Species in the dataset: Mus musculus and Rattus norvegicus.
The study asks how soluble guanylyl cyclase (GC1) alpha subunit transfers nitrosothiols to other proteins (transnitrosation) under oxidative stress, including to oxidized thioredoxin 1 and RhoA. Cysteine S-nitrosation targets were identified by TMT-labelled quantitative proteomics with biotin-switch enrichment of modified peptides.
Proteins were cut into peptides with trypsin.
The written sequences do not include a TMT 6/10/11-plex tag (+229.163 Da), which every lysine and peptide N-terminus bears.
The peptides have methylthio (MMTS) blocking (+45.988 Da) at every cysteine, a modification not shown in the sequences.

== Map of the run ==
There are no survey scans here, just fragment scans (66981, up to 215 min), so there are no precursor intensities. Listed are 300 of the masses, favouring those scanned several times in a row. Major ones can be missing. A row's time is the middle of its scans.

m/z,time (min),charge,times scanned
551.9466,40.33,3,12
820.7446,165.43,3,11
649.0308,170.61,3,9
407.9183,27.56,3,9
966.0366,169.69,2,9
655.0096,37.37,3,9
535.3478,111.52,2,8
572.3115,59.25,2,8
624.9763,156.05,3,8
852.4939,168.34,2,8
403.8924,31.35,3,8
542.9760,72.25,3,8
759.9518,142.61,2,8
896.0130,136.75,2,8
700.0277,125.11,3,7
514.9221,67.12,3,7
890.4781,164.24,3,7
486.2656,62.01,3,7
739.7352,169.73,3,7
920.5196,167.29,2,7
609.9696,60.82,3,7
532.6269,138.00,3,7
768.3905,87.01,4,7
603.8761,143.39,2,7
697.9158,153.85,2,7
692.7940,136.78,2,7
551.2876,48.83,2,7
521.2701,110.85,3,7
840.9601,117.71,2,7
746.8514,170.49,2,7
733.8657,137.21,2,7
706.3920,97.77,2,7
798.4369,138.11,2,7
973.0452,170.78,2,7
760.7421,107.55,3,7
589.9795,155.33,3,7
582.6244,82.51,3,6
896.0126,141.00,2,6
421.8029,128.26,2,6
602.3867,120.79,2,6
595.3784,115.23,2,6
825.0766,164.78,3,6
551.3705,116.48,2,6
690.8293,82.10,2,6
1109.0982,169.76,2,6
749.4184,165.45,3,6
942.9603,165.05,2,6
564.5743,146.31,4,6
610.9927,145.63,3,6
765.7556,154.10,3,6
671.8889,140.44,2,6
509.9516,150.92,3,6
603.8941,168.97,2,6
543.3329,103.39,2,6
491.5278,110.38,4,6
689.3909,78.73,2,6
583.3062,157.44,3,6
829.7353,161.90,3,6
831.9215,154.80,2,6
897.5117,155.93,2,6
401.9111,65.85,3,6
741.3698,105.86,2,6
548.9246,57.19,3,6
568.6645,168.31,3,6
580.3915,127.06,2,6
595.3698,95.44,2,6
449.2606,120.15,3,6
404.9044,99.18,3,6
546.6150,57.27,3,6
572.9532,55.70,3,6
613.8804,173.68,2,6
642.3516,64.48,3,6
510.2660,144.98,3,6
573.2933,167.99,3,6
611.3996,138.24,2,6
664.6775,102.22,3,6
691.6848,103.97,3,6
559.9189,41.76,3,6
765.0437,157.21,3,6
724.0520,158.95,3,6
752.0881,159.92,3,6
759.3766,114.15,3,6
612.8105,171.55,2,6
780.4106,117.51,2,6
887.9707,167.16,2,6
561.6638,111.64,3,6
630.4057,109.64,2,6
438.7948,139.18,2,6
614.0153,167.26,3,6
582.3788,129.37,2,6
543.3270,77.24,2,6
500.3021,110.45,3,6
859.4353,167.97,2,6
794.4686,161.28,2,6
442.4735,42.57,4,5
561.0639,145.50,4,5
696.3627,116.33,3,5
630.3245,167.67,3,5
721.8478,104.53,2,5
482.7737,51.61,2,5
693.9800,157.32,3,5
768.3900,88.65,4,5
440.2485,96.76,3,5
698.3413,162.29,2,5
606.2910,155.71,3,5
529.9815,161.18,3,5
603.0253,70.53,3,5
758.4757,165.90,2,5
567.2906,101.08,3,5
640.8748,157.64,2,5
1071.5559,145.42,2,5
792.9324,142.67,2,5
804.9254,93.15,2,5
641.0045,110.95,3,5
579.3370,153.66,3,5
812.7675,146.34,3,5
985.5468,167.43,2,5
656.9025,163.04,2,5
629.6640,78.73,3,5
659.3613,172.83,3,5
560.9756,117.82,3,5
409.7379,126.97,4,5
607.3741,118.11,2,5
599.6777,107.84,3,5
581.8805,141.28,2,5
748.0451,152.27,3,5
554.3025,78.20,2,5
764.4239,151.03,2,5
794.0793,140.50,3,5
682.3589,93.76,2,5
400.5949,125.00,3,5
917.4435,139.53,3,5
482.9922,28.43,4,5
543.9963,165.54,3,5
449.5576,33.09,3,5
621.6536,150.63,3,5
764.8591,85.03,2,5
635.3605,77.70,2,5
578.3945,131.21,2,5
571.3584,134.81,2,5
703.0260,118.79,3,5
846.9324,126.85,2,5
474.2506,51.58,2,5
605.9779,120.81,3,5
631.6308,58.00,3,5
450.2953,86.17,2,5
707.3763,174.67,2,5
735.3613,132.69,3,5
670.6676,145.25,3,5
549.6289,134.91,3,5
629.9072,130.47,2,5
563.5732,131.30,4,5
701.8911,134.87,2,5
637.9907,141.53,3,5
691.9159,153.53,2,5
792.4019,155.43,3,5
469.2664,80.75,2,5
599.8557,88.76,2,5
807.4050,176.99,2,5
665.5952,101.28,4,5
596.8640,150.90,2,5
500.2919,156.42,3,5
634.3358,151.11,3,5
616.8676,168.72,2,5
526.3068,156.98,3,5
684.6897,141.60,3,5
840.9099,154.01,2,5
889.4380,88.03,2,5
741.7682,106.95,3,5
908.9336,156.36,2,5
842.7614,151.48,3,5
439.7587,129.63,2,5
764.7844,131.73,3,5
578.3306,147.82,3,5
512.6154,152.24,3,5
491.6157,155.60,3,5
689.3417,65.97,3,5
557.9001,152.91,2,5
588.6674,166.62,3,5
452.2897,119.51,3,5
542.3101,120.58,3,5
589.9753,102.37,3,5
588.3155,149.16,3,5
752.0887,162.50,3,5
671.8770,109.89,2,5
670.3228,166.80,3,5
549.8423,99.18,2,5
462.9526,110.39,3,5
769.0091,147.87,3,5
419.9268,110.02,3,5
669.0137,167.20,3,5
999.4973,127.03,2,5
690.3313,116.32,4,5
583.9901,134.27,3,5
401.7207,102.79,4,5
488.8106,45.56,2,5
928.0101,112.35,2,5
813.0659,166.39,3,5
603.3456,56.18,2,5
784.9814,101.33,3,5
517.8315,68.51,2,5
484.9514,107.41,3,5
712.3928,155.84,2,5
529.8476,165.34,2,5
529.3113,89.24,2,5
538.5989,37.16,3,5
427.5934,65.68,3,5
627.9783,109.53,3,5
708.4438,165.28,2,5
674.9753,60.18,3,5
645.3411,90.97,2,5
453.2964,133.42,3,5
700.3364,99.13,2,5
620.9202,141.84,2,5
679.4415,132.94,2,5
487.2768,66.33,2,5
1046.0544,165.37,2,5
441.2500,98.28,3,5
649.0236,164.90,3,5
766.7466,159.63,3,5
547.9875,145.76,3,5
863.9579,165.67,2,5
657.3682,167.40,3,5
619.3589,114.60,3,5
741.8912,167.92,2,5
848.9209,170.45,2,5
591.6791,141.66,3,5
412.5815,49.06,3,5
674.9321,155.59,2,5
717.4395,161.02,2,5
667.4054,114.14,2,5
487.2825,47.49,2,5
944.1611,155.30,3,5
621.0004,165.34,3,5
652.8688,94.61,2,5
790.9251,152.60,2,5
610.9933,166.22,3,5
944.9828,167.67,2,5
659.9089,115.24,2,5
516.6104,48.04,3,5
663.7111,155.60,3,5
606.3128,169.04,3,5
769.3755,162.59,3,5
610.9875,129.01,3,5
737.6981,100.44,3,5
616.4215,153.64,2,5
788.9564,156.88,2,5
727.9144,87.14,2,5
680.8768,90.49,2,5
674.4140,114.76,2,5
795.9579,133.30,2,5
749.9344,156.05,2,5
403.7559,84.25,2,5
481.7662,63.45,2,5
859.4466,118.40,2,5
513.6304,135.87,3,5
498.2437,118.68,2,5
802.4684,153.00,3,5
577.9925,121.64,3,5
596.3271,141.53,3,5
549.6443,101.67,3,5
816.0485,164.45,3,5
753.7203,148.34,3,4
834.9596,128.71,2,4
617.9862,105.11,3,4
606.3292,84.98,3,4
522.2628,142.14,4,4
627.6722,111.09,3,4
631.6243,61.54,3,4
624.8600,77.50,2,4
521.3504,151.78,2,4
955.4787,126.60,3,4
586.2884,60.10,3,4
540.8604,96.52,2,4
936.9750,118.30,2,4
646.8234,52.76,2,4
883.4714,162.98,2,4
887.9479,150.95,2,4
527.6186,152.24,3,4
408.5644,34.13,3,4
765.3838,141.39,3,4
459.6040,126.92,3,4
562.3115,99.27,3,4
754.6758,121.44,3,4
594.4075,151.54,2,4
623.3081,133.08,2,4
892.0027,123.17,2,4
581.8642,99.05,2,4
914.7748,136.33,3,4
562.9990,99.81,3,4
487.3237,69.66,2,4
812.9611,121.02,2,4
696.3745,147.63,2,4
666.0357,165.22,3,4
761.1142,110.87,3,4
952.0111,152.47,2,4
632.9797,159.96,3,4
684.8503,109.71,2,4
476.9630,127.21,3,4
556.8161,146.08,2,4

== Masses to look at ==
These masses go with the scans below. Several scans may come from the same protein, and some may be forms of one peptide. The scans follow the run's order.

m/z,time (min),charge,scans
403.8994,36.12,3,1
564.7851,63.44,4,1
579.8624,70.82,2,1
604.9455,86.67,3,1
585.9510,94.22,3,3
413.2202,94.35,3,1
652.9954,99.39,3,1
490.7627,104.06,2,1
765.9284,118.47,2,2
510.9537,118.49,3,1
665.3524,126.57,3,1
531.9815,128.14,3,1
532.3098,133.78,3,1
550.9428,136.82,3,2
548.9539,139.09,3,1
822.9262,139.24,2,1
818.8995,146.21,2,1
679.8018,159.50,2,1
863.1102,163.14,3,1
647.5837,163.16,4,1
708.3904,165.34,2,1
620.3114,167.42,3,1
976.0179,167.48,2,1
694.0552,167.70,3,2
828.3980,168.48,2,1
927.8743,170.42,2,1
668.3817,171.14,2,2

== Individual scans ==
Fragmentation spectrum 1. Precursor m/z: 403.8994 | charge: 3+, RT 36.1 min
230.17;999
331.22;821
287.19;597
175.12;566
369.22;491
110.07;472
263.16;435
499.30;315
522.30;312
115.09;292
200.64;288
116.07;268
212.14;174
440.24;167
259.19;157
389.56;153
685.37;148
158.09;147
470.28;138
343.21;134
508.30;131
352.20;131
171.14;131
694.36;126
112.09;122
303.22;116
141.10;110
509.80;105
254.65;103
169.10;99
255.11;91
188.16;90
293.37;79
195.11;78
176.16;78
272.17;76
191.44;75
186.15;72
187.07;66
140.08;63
Peptide: TPAADRPPR (firm, 99%)
Protein: DNA damage-inducible transcript 4 protein (Ddit4, Q8VHZ9, Rattus norvegicus)
Explained peaks: 112.09 [imm(R-NH3)], 141.10 [int PA-CO], 158.09 [y1-NH3], 169.10 [int PA], 175.12 [y1], 187.07 [int AD], 195.11 [int PP], 230.17 [tag ion], 254.65 [y4-NH3++], 263.16 [y4++], 272.17 [y2], 303.22 [a1], 331.22 [b1], 352.20 [y3-NH3], 369.22 [y3], 440.24 [y8++], 499.30 [b3], 508.30 [y4-NH3], 685.37 [b5], 694.36 [y6-NH3]

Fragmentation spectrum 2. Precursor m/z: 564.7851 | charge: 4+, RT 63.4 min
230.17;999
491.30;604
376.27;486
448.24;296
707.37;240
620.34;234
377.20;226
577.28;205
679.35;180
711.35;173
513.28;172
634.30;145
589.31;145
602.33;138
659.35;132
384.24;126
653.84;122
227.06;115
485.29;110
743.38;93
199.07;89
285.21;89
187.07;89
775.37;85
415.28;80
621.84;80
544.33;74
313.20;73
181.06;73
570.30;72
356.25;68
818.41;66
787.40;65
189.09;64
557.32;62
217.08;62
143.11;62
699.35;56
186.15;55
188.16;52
Peptide: M[Oxidation]AEGEGKEDQSEDK (firm, 99%)
Protein: Transforming growth factor beta-1-induced transcript 1 protein (Tgfb1i1, Q99PD6, Rattus norvegicus)
Explained peaks: 187.07 [int EG], 189.09 [int SE-CO], 199.07 [int SE-H2O], 217.08 [int SE], 230.17 [tag ion], 376.27 [y1], 377.20 [b1], 384.24 [b2-CH4SO], 415.28 [int GK], 448.24 [b2], 491.30 [y2], 513.28 [b3-CH4SO], 544.33 [int EGK], 570.30 [b4-CH4SO], 577.28 [b3], 589.31 [b7++], 602.33 [y3-H2O], 620.34 [y3], 634.30 [b4], 653.84 [b8++], 659.35 [int GKED], 699.35 [b5-CH4SO], 707.37 [y4], 711.35 [b9++], 775.37 [b10++], 818.41 [y5-NH3]

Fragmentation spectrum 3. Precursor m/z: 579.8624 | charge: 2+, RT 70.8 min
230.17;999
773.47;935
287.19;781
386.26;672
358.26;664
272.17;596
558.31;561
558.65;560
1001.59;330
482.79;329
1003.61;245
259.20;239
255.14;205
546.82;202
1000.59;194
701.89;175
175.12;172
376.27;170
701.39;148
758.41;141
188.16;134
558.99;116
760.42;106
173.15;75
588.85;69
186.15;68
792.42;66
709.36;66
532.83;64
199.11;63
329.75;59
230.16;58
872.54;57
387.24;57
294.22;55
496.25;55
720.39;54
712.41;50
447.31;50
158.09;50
Peptide: GVPTQAK (good, 90%)
Protein: Transforming growth factor beta-1-induced transcript 1 protein (Tgfb1i1, Q99PD6, Rattus norvegicus)
Explained peaks: 230.17 [tag ion], 259.20 [a1], 287.19 [b1], 358.26 [a2], 376.27 [y1], 386.26 [b2], 387.24 [y5++], 447.31 [y2], 712.41 [b5], 773.47 [y5], 872.54 [y6]

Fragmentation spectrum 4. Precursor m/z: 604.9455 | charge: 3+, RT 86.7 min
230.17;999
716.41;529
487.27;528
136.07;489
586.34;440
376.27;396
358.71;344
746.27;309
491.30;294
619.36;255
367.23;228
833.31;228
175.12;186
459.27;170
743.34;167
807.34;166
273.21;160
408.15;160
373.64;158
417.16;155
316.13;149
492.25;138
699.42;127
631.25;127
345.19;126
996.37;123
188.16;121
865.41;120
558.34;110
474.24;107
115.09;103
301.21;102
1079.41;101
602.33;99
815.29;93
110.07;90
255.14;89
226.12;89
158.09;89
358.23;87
Peptide: HCDDSYTPQDK (firm, 99%)
Protein: Oxygen-dependent coproporphyrinogen-III oxidase, mitochondrial (Cpox, Q3B7D0, Rattus norvegicus)
Explained peaks: 110.07 [imm(H)], 136.07 [imm(Y)], 226.12 [int PQ], 230.17 [tag ion], 316.13 [b3++], 358.71 [y4++], 367.23 [b1], 373.64 [b4++], 376.27 [y1], 408.15 [b5-H2O++], 417.16 [b5++], 491.30 [y2], 602.33 [y3-NH3], 619.36 [y3], 631.25 [b3], 716.41 [y4], 746.27 [b4], 815.29 [b5-H2O], 833.31 [b5], 996.37 [b6], 1079.41 [b7-H2O]

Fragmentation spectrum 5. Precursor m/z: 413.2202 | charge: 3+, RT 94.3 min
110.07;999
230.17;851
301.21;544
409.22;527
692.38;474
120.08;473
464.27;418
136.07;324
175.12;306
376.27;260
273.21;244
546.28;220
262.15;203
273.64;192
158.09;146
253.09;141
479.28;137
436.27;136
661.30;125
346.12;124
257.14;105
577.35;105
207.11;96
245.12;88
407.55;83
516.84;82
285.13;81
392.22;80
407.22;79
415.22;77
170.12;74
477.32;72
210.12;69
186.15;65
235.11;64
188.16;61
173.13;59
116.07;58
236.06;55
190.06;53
Peptide: AYLDHFSR (firm, 99%)
Protein: Inactive hydroxysteroid dehydrogenase-like protein 1 (Hsdl1, Q4V8B7, Rattus norvegicus)
Explained peaks: 110.07 [imm(H)], 120.08 [imm(F)], 136.07 [imm(Y)], 158.09 [y1-NH3], 175.12 [y1], 207.11 [int FS-CO], 230.17 [tag ion], 235.11 [int FS], 245.12 [y2-NH3], 253.09 [int DH], 257.14 [int HF-CO], 262.15 [y2], 273.21 [a1], 273.64 [y4++], 285.13 [int HF], 301.21 [b1], 407.22 [precursor-H2O+++], 407.55 [precursor-H2O+++ isotope], 409.22 [y3], 415.22 [b5++], 436.27 [a2], 464.27 [b2], 546.28 [y4], 577.35 [b3], 661.30 [y5], 692.38 [b4]

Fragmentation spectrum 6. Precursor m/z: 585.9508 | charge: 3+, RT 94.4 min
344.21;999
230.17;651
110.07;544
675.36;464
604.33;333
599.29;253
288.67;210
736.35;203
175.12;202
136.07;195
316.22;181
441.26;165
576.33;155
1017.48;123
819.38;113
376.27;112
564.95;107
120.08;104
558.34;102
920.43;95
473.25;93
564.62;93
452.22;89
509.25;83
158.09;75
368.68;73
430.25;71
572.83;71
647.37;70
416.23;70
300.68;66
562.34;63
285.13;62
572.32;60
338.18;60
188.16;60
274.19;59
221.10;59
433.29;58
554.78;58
Peptide: NPYAPTM[Oxidation]HFNYR (firm, 99%)
Protein: Oxygen-dependent coproporphyrinogen-III oxidase, mitochondrial (Cpox, Q3B7D0, Rattus norvegicus)
Explained peaks: 110.07 [imm(H)], 120.08 [imm(F)], 136.07 [imm(Y)], 158.09 [y1-NH3], 175.12 [y1], 230.17 [tag ion], 285.13 [int HF], 316.22 [a1], 338.18 [y2], 344.21 [b1], 368.68 [y5++], 441.26 [b2], 452.22 [y3], 564.62 [precursor-CH4SO+++], 564.95 [precursor-CH4SO+++ isotope], 576.33 [a3], 599.29 [y4], 604.33 [b3], 647.37 [a4], 675.36 [b4], 736.35 [y5], 819.38 [y6-CH4SO], 920.43 [y7-CH4SO], 1017.48 [y8-CH4SO]

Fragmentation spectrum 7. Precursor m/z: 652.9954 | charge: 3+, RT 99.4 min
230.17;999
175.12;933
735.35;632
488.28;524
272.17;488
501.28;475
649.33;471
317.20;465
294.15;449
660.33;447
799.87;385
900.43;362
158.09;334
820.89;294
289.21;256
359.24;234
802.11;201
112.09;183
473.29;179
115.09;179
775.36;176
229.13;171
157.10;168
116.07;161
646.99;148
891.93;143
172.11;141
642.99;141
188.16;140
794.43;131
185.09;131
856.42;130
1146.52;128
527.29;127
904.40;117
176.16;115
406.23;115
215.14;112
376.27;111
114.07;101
Peptide: SPSPGRLEEDGDELAR (firm, 99%)
Protein: Oxygen-dependent coproporphyrinogen-III oxidase, mitochondrial (Cpox, Q3B7D0, Rattus norvegicus)
Explained peaks: 112.09 [imm(R-NH3)], 157.10 [int PS-CO], 158.09 [y1-NH3], 175.12 [y1], 185.09 [int PS], 229.13 [y2-NH3], 230.17 [tag ion], 289.21 [a1], 317.20 [b1], 359.24 [y3], 406.23 [b6++], 473.29 [a3], 488.28 [y4], 501.28 [b3], 527.29 [b8++], 646.99 [precursor-H2O+++], 649.33 [b10++], 660.33 [y6], 735.35 [b12++], 775.36 [y7], 794.43 [b6-NH3], 799.87 [b13++], 820.89 [y15++], 856.42 [b14++], 891.93 [b15++], 904.40 [y8], 1146.52 [y10]

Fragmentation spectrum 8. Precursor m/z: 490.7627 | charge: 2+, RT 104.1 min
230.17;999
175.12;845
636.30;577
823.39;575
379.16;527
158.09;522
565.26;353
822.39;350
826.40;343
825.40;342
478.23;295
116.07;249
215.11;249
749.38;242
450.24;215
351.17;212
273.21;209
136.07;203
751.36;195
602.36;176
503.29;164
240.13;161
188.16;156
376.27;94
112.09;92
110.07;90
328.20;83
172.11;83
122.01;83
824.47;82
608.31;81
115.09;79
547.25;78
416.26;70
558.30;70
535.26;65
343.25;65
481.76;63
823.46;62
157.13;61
Peptide: CVSALGR (firm, 99%)
Protein: Transforming growth factor beta-1-induced transcript 1 protein (Tgfb1i1, Q99PD6, Rattus norvegicus)
Explained peaks: 112.09 [imm(R-NH3)], 158.09 [y1-NH3], 175.12 [y1], 215.11 [y2-NH3], 230.17 [tag ion], 328.20 [y3-NH3], 351.17 [a1], 379.16 [b1], 416.26 [y4], 450.24 [a2], 478.23 [b2], 481.76 [precursor-H2O++], 503.29 [y5], 547.25 [b3-H2O], 565.26 [b3], 602.36 [y6], 608.31 [a4], 636.30 [b4], 749.38 [b5]

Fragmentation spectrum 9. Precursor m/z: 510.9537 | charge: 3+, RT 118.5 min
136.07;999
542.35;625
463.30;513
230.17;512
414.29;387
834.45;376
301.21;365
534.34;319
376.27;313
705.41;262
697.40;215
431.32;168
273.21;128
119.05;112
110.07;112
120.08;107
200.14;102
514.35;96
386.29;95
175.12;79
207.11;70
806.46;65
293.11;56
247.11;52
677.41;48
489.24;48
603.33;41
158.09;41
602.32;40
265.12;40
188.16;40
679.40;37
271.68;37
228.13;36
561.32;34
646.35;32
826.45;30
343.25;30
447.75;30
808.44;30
Peptide: ALQYEYASK (firm, 99%)
Protein: Inactive hydroxysteroid dehydrogenase-like protein 1 (Hsdl1, Q4V8B7, Rattus norvegicus)
Explained peaks: 136.07 [imm(Y)], 230.17 [tag ion], 265.12 [int YE-CO], 273.21 [a1], 293.11 [int YE], 301.21 [b1], 376.27 [y1], 386.29 [a2], 414.29 [b2], 463.30 [y2], 514.35 [a3], 534.34 [y3], 542.35 [b3], 677.41 [a4], 679.40 [y4-H2O], 697.40 [y4], 705.41 [b4], 806.46 [a5], 808.44 [y5-H2O], 826.45 [y5], 834.45 [b5]

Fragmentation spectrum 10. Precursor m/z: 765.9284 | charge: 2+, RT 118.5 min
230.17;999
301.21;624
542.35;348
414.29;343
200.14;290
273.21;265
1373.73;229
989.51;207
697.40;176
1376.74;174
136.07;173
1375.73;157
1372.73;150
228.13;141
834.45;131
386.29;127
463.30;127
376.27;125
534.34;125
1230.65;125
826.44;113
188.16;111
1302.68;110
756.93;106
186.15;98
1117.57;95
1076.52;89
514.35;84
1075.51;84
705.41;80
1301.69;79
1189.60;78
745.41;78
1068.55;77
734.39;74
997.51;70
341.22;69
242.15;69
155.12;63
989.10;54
The same neutral mass as scan 9, at another charge and at about the same time. Shared peaks include scan 9's b3, b4, b5, y1, y2, y3, y4 and y5.
Peptide: ALQYEYASK (firm, 99%)
Protein: Inactive hydroxysteroid dehydrogenase-like protein 1 (Hsdl1, Q4V8B7, Rattus norvegicus)
Explained peaks: 136.07 [imm(Y)], 230.17 [tag ion], 242.15 [int LQ], 273.21 [a1], 301.21 [b1], 376.27 [y1], 386.29 [a2], 414.29 [b2], 463.30 [y2], 514.35 [a3], 534.34 [y3], 542.35 [b3], 697.40 [y4], 705.41 [b4], 756.93 [precursor-H2O++], 826.44 [y5], 834.45 [b5], 989.51 [y6], 997.51 [b6], 1068.55 [b7], 1117.57 [y7], 1230.65 [y8]

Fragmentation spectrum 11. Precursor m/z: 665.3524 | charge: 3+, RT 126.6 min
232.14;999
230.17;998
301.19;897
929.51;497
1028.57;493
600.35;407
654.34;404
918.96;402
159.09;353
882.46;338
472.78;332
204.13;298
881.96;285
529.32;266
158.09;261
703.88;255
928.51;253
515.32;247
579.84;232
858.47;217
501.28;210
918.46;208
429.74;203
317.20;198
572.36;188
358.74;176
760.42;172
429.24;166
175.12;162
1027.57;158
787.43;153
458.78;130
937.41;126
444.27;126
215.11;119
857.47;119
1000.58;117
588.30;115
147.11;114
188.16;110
Peptide: KEGGGGITCVLQDGR (firm, 99%)
Protein: Oxygen-dependent coproporphyrinogen-III oxidase, mitochondrial (Cpox, Q3B7D0, Rattus norvegicus)
Explained peaks: 158.09 [y1-NH3], 175.12 [y1], 215.11 [y2-NH3], 230.17 [tag ion], 232.14 [y2], 358.74 [b2++], 444.27 [b5++], 472.78 [b6++], 529.32 [b7++], 579.84 [b8++], 588.30 [y5], 654.34 [b9++], 703.88 [b10++], 760.42 [b11++], 881.96 [b13++], 882.46 [b13++ isotope], 937.41 [y8]

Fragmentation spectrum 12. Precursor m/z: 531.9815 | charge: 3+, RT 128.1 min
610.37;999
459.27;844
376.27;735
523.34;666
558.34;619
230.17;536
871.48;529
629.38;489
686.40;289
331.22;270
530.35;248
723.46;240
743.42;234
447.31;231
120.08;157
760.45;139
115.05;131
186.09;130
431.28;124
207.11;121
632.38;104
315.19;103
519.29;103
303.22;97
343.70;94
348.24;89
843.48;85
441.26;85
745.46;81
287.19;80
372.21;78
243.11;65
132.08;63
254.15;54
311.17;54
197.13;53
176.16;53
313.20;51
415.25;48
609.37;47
Peptide: TQVAGGQLSFK (firm, 99%)
Protein: Ran GTPase-activating protein 1 (Rangap1, P46061, Mus musculus)
Explained peaks: 115.05 [int GG], 120.08 [imm(F)], 186.09 [int GQ], 230.17 [tag ion], 243.11 [int GGQ], 303.22 [a1], 331.22 [b1], 376.27 [y1], 431.28 [a2], 441.26 [b2-H2O], 459.27 [b2], 523.34 [y2], 530.35 [a3], 558.34 [b3], 610.37 [y3], 629.38 [b4], 686.40 [b5], 723.46 [y4], 743.42 [b6], 843.48 [a7], 871.48 [b7]

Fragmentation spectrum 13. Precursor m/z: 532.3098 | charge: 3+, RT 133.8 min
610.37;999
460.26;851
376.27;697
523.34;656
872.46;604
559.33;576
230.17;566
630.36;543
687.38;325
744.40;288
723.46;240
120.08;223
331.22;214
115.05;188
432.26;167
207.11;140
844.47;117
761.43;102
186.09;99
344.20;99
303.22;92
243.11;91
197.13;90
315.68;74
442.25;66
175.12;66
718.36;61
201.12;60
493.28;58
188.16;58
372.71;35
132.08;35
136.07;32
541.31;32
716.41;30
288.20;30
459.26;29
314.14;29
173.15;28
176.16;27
Relative to scan 12, this peptide measures about 0.98 Da heavier. Shared peaks include that scan's b1, y1, y2, y3 and y4. Moved by the same mass: scan 12's b2 to 460.26, b3 to 559.33, b4 to 630.36, b5 to 687.38, b6 to 744.40.
Peptide: TQ[Deamidated]VAGGQLSFK (firm, 99%)
Protein: Ran GTPase-activating protein 1 (Rangap1, P46061, Mus musculus)
Explained peaks: 115.05 [int GG], 120.08 [imm(F)], 186.09 [int GQ], 201.12 [int LS], 230.17 [tag ion], 243.11 [int GGQ], 303.22 [a1], 314.14 [int AGGQ], 331.22 [b1], 376.27 [y1], 432.26 [a2], 442.25 [b2-H2O], 460.26 [b2], 523.34 [y2], 541.31 [b3-H2O], 559.33 [b3], 610.37 [y3], 630.36 [b4], 687.38 [b5], 716.41 [a6], 723.46 [y4], 744.40 [b6], 844.47 [a7], 872.46 [b7]

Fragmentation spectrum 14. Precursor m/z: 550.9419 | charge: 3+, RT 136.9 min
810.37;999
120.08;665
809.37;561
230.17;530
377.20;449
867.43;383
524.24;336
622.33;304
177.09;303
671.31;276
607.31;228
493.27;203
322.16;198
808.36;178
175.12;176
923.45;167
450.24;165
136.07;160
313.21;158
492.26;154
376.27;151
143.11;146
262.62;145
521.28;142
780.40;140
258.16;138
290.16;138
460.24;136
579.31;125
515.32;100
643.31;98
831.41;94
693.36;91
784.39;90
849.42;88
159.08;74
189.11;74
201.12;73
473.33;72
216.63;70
Peptide: M[Oxidation]M[Oxidation]FLSSATAFQR (firm, 99%)
Protein: Microsomal glutathione S-transferase 1 (Mgst1, P08011, Rattus norvegicus)
Explained peaks: 120.08 [imm(F)], 175.12 [y1], 230.17 [tag ion], 377.20 [b1], 450.24 [y3], 460.24 [b2-CH4SO], 521.28 [y4], 524.24 [b2], 607.31 [b3-CH4SO], 622.33 [y5], 643.31 [a3], 671.31 [b3], 693.36 [y6], 780.40 [y7], 784.39 [b4], 849.42 [y8-H2O], 867.43 [y8]

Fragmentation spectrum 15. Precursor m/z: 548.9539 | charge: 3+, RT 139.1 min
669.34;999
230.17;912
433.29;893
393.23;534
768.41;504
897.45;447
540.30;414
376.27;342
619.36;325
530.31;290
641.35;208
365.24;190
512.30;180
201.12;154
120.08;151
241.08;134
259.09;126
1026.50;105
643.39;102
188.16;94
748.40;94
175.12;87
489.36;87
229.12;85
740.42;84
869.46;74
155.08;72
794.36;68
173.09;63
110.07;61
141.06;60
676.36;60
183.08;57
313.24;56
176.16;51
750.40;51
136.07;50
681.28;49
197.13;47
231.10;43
Peptide: YFEVEEADGK (firm, 99%)
Protein: Oxygen-dependent coproporphyrinogen-III oxidase, mitochondrial (Cpox, Q3B7D0, Rattus norvegicus)
Explained peaks: 120.08 [imm(F)], 136.07 [imm(Y)], 201.12 [int EV-CO], 229.12 [int EV], 230.17 [tag ion], 231.10 [int EE-CO], 241.08 [int EE-H2O], 259.09 [int EE], 365.24 [a1], 376.27 [y1], 393.23 [b1], 433.29 [y2], 512.30 [a2], 530.31 [y3-H2O], 540.30 [b2], 619.36 [y4], 641.35 [a3], 669.34 [b3], 740.42 [a4], 748.40 [y5], 750.40 [b4-H2O], 768.41 [b4], 869.46 [a5], 897.45 [b5], 1026.50 [b6]

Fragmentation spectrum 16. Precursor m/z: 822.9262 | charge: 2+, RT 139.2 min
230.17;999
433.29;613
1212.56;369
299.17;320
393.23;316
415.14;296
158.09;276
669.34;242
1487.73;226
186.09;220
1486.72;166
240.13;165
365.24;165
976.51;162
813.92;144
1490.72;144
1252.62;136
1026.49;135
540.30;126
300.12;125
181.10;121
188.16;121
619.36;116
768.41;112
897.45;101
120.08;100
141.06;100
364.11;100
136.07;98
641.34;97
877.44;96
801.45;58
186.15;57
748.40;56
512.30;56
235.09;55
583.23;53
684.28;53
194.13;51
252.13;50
Same neutral mass as scan 15, in a different charge state and at about the same time. Recurring here: that scan's b2, b3, b4, b5, b6, y2, y4 and y5.
Peptide: YFEVEEADGK (firm, 99%)
Protein: Oxygen-dependent coproporphyrinogen-III oxidase, mitochondrial (Cpox, Q3B7D0, Rattus norvegicus)
Explained peaks: 120.08 [imm(F)], 136.07 [imm(Y)], 230.17 [tag ion], 365.24 [a1], 393.23 [b1], 433.29 [y2], 512.30 [a2], 540.30 [b2], 619.36 [y4], 641.34 [a3], 669.34 [b3], 748.40 [y5], 768.41 [b4], 813.92 [precursor-H2O++], 877.44 [y6], 897.45 [b5], 976.51 [y7], 1026.49 [b6], 1212.56 [b8], 1252.62 [y9]

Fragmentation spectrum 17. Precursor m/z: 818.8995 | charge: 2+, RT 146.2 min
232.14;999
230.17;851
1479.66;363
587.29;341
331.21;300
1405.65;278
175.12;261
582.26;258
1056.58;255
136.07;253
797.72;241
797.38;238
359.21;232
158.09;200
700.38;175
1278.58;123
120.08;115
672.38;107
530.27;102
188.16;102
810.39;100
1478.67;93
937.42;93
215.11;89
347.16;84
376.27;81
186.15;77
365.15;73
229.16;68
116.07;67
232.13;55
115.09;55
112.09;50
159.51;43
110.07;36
Against scan 11, the neutral mass is about 357.25 Da lighter. Recurring here: scan 11's y1, y2 and y8.
Peptide: EGGGGITCVLQDGR (firm, 99%)
Protein: Oxygen-dependent coproporphyrinogen-III oxidase, mitochondrial (Cpox, Q3B7D0, Rattus norvegicus)
Explained peaks: 112.09 [imm(R-NH3)], 158.09 [y1-NH3], 175.12 [y1], 215.11 [y2-NH3], 230.17 [tag ion], 232.14 [y2], 331.21 [a1], 347.16 [y3], 359.21 [b1], 530.27 [b4], 587.29 [b5], 672.38 [a6], 700.38 [b6], 810.39 [precursor-NH3++], 937.42 [y8], 1278.58 [y13], 1405.65 [b12]

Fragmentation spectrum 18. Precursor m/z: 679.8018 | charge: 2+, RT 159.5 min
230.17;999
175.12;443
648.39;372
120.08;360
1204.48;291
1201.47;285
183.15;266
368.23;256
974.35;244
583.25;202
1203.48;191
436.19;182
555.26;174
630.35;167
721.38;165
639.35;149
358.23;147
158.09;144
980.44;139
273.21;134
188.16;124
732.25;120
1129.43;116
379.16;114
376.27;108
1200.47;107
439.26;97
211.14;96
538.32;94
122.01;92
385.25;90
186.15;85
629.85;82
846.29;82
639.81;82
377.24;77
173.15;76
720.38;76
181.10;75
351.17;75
Peptide: CGFCNQPIR (firm, 99%)
Protein: Transforming growth factor beta-1-induced transcript 1 protein (Tgfb1i1, Q99PD6, Rattus norvegicus)
Explained peaks: 120.08 [imm(F)], 158.09 [y1-NH3], 175.12 [y1], 230.17 [tag ion], 351.17 [a1], 368.23 [y3-NH3], 379.16 [b1], 385.25 [y3], 436.19 [b2], 555.26 [a3], 583.25 [b3], 732.25 [b4], 846.29 [b5], 974.35 [b6], 980.44 [y8]

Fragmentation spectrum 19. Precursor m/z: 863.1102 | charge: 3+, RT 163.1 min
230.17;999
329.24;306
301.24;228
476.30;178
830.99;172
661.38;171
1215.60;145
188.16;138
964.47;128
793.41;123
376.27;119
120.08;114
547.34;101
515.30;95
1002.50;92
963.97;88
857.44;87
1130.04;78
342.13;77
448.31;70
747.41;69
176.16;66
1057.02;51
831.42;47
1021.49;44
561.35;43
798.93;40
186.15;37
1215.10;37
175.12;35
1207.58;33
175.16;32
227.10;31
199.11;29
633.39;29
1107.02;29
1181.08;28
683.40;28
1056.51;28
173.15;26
Peptide: VFANPEDCAGFGKGENAK (firm, 99%)
Protein: Microsomal glutathione S-transferase 1 (Mgst1, P08011, Rattus norvegicus)
Explained peaks: 120.08 [imm(F)], 199.11 [int PE-CO], 227.10 [int PE], 230.17 [tag ion], 301.24 [a1], 329.24 [b1], 342.13 [int PED], 376.27 [y1], 448.31 [a2], 476.30 [b2], 547.34 [b3], 561.35 [y3], 633.39 [a4], 661.38 [b4], 683.40 [y9++], 747.41 [y5], 793.41 [y11++], 857.44 [precursor-NH3+++], 963.97 [y14++], 964.47 [y14++ isotope], 1002.50 [b7], 1056.51 [y16++], 1057.02 [y16++ isotope], 1130.04 [y17++]

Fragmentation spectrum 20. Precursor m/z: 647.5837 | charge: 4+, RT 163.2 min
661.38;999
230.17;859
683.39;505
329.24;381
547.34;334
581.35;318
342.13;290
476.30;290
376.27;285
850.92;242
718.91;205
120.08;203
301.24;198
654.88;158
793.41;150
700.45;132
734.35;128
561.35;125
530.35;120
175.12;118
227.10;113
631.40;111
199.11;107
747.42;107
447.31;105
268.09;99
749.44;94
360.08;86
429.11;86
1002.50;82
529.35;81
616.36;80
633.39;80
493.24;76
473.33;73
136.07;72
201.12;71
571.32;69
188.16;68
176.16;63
The same neutral mass as scan 19, in a different charge state and at about the same time. Shared peaks include scan 19's b3, b4, b7, y1, y3, y5, y9++ and y11++.
Peptide: VFANPEDCAGFGKGENAK (firm, 99%)
Protein: Microsomal glutathione S-transferase 1 (Mgst1, P08011, Rattus norvegicus)
Explained peaks: 120.08 [imm(F)], 199.11 [int PE-CO], 227.10 [int PE], 230.17 [tag ion], 301.24 [a1], 329.24 [b1], 342.13 [int PED], 376.27 [y1], 447.31 [y2], 476.30 [b2], 547.34 [b3], 561.35 [y3], 581.35 [y7++], 633.39 [a4], 654.88 [y8++], 661.38 [b4], 683.39 [y9++], 718.91 [y10++], 747.42 [y5], 793.41 [y11++], 850.92 [y12++], 1002.50 [b7]

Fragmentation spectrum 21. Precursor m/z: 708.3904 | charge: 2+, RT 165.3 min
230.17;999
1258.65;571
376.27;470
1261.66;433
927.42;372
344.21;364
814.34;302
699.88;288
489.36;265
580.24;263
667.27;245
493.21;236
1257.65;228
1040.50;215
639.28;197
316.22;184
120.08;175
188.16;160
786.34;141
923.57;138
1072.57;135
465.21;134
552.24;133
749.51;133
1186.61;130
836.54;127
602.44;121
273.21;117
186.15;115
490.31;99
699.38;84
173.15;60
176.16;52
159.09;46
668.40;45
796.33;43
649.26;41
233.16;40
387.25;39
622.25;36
Peptide: NCSSFLIK (firm, 99%)
Protein: Large ribosomal subunit protein eL28 (Rpl28, P17702, Rattus norvegicus)
Explained peaks: 120.08 [imm(F)], 230.17 [tag ion], 316.22 [a1], 344.21 [b1], 376.27 [y1], 465.21 [a2], 489.36 [y2], 493.21 [b2], 552.24 [a3], 580.24 [b3], 602.44 [y3], 639.28 [a4], 649.26 [b4-H2O], 667.27 [b4], 699.38 [precursor-H2O++], 699.88 [precursor-NH3++], 749.51 [y4], 786.34 [a5], 796.33 [b5-H2O], 814.34 [b5], 836.54 [y5], 923.57 [y6], 927.42 [b6], 1040.50 [b7], 1072.57 [y7]

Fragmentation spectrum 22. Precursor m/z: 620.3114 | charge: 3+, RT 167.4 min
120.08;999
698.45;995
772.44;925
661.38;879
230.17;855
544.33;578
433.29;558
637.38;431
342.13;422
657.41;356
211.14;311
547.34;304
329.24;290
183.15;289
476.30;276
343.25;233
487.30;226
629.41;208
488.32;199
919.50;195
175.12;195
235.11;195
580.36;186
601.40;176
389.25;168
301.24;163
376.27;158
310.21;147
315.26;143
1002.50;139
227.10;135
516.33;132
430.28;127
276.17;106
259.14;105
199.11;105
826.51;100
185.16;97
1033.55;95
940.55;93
Compared with scan 20, the neutral mass is about 728.39 Da lighter. Recurring here: scan 20's b1, b2, b3, b4, b7 and y1.
Peptide: VFANPEDCAGFGK (firm, 99%)
Protein: Microsomal glutathione S-transferase 1 (Mgst1, P08011, Rattus norvegicus)
Explained peaks: 120.08 [imm(F)], 230.17 [tag ion], 301.24 [a1], 329.24 [b1], 342.13 [int PED], 376.27 [y1], 433.29 [y2], 476.30 [b2], 547.34 [b3], 580.36 [y3], 637.38 [y4], 661.38 [b4], 1002.50 [b7]
Probably mixed in: LSGGIDFNQPLVITR [z=3] - 175.12 [y1], 276.17 [y2], 389.25 [y3], 430.28 [b2], 487.30 [b3], 488.32 [y4], 544.33 [b4], 601.40 [y5], 657.41 [b5], 698.45 [y6], 772.44 [b6], 826.51 [y7], 919.50 [b7], 940.55 [y8], 1033.55 [b8]

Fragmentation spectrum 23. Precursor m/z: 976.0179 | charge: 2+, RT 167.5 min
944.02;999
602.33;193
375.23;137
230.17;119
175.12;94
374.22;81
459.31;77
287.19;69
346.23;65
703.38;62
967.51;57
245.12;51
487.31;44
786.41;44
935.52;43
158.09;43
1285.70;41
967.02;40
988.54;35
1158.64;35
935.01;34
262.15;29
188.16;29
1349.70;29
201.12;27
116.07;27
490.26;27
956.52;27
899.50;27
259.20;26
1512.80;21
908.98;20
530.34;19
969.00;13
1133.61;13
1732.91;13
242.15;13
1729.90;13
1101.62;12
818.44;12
Peptide: GSLDTM[Oxidation]LGLLQSDLSR (firm, 99%)
Protein: Transforming growth factor beta-1-induced transcript 1 protein (Tgfb1i1, Q99PD6, Rattus norvegicus)
Explained peaks: 158.09 [y1-NH3], 175.12 [y1], 201.12 [int SL], 230.17 [tag ion], 242.15 [int LQ], 245.12 [y2-NH3], 259.20 [a1], 262.15 [y2], 287.19 [b1], 346.23 [a2], 374.22 [b2], 375.23 [y3], 459.31 [a3], 487.31 [b3], 490.26 [y4], 602.33 [b4], 703.38 [b5], 786.41 [b6-CH4SO], 818.44 [y7], 899.50 [b7-CH4SO], 944.02 [precursor-CH4SO++], 956.52 [b8-CH4SO], 967.02 [precursor-H2O++], 967.51 [precursor-H2O++ isotope], 988.54 [y9], 1101.62 [y10], 1133.61 [b9], 1285.70 [y12-CH4SO], 1349.70 [y12], 1512.80 [b13-CH4SO]

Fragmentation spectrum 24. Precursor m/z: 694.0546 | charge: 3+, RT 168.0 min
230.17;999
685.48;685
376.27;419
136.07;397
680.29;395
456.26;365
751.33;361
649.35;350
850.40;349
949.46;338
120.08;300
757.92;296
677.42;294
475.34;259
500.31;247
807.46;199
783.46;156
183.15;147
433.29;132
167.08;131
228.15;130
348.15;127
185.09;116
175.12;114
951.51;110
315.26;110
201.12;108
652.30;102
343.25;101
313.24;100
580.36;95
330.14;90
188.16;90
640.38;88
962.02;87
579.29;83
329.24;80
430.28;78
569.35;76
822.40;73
Peptide: TCAEAVVPSYVPIVK (firm, 99%)
Protein: Oxygen-dependent coproporphyrinogen-III oxidase, mitochondrial (Cpox, Q3B7D0, Rattus norvegicus)
Explained peaks: 136.07 [imm(Y)], 230.17 [tag ion], 330.14 [int PSY-H2O], 348.15 [int PSY], 376.27 [y1], 475.34 [y2], 652.30 [a4], 680.29 [b4], 685.48 [y4], 751.33 [b5], 822.40 [a6], 850.40 [b6], 949.46 [b7]

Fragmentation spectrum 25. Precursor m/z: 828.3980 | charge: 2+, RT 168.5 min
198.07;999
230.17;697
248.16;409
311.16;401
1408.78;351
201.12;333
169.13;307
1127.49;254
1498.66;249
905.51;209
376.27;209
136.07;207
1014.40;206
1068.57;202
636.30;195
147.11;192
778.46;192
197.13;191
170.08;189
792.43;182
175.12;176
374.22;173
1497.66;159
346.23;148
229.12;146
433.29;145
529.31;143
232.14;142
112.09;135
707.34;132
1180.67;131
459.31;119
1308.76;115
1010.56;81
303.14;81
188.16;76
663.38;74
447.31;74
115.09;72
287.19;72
Peptide: GSLCATCGLPVTGR (firm, 99%)
Protein: Transforming growth factor beta-1-induced transcript 1 protein (Tgfb1i1, Q99PD6, Rattus norvegicus)
Explained peaks: 112.09 [imm(R-NH3)], 175.12 [y1], 230.17 [tag ion], 232.14 [y2], 287.19 [b1], 346.23 [a2], 374.22 [b2], 459.31 [a3], 529.31 [y5], 636.30 [b4], 707.34 [b5], 1014.40 [b8], 1127.49 [b9]

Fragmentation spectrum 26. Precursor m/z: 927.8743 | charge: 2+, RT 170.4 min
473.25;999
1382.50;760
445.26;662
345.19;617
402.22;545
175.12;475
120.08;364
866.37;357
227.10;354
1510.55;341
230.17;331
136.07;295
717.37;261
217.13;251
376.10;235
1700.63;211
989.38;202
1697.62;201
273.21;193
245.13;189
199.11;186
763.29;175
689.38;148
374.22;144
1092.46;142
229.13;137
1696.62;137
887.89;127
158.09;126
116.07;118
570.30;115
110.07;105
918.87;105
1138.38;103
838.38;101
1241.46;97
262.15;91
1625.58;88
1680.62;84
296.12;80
Peptide: DGAPFCPECYFER (firm, 99%)
Protein: Transforming growth factor beta-1-induced transcript 1 protein (Tgfb1i1, Q99PD6, Rattus norvegicus)
Explained peaks: 120.08 [imm(F)], 136.07 [imm(Y)], 158.09 [y1-NH3], 175.12 [y1], 199.11 [int PE-CO], 217.13 [int PF-CO], 227.10 [int PE], 230.17 [tag ion], 245.13 [int PF], 345.19 [b1], 374.22 [a2], 376.10 [int CPE], 402.22 [b2], 445.26 [a3], 473.25 [b3], 570.30 [b4], 689.38 [a5], 717.37 [b5], 763.29 [y5], 838.38 [a6], 866.37 [b6], 918.87 [precursor-H2O++], 989.38 [y7], 1092.46 [b8], 1138.38 [y8], 1241.46 [b9], 1382.50 [y10], 1510.55 [y12], 1680.62 [b12]

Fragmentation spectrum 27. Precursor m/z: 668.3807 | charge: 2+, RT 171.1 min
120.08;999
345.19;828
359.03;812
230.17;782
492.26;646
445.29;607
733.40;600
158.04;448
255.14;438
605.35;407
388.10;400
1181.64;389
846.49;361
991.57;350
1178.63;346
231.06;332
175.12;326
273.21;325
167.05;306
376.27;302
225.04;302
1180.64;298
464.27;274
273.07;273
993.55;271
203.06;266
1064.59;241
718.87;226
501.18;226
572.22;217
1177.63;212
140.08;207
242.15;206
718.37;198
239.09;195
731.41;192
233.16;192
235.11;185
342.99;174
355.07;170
Peptide: DFLQLFAPR (firm, 99%)
Protein: Transforming growth factor beta-1-induced transcript 1 protein (Tgfb1i1, Q99PD6, Rattus norvegicus)
Explained peaks: 120.08 [imm(F)], 175.12 [y1], 230.17 [tag ion], 242.15 [int LQ], 255.14 [y2-NH3], 345.19 [b1], 464.27 [a2], 492.26 [b2], 605.35 [b3], 731.41 [y6], 733.40 [b4], 846.49 [b5], 991.57 [y8], 993.55 [b6], 1064.59 [b7]

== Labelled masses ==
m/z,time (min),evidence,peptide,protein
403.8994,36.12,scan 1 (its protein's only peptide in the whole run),TPAADRPPR,Ddit4 (rests on one peptide)
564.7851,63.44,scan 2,M[Oxidation]AEGEGKEDQSEDK,Tgfb1i1
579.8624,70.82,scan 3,GVPTQAK,Tgfb1i1
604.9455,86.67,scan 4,HCDDSYTPQDK,Cpox
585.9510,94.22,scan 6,NPYAPTM[Oxidation]HFNYR,Cpox
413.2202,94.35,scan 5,AYLDHFSR,Hsdl1
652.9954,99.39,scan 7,SPSPGRLEEDGDELAR,Cpox
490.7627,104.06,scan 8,CVSALGR,Tgfb1i1
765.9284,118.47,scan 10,ALQYEYASK,Hsdl1
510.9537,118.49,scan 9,ALQYEYASK,Hsdl1
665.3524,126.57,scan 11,KEGGGGITCVLQDGR,Cpox
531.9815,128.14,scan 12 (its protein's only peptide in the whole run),TQVAGGQLSFK,Rangap1 (rests on one peptide)
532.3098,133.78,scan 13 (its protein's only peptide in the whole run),TQ[Deamidated]VAGGQLSFK,Rangap1 (rests on one peptide)
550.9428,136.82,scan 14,M[Oxidation]M[Oxidation]FLSSATAFQR,Mgst1
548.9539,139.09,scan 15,YFEVEEADGK,Cpox
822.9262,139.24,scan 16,YFEVEEADGK,Cpox
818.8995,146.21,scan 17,EGGGGITCVLQDGR,Cpox
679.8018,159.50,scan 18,CGFCNQPIR,Tgfb1i1
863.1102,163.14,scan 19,VFANPEDCAGFGKGENAK,Mgst1
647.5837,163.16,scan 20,VFANPEDCAGFGKGENAK,Mgst1
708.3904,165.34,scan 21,NCSSFLIK,Rpl28
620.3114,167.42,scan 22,VFANPEDCAGFGK,Mgst1
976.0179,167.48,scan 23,GSLDTM[Oxidation]LGLLQSDLSR,Tgfb1i1
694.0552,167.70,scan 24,TCAEAVVPSYVPIVK,Cpox
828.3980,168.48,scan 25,GSLCATCGLPVTGR,Tgfb1i1
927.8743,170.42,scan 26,DGAPFCPECYFER,Tgfb1i1
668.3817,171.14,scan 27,DFLQLFAPR,Tgfb1i1

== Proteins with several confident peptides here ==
- Scans 2, 3, 8, 18, 23, 25, 26 and 27: 8 peptides of Transforming growth factor beta-1-induced transcript 1 protein (Tgfb1i1, Q99PD6, Rattus norvegicus). These scans cover residues 120-133, 202-217, 219-225, 270-282, 287-295, 337-345 and 402-422 of its 461 residues.
- Scans 4, 6, 7, 11, 15, 16, 17 and 24: 7 peptides of Oxygen-dependent coproporphyrinogen-III oxidase, mitochondrial (Cpox, Q3B7D0, Rattus norvegicus). These scans cover residues 99-114, 173-187, 240-261, 345-359 and 361-371 of its 443 residues.
- Scans 5, 9 and 10: 2 peptides of Inactive hydroxysteroid dehydrogenase-like protein 1 (Hsdl1, Q4V8B7, Rattus norvegicus). These scans cover residues 223-239 of its 330 residues.
- Scans 14, 19, 20 and 22: 3 peptides of Microsomal glutathione S-transferase 1 (Mgst1, P08011, Rattus norvegicus). These scans cover residues 27-38 and 43-60 of its 155 residues.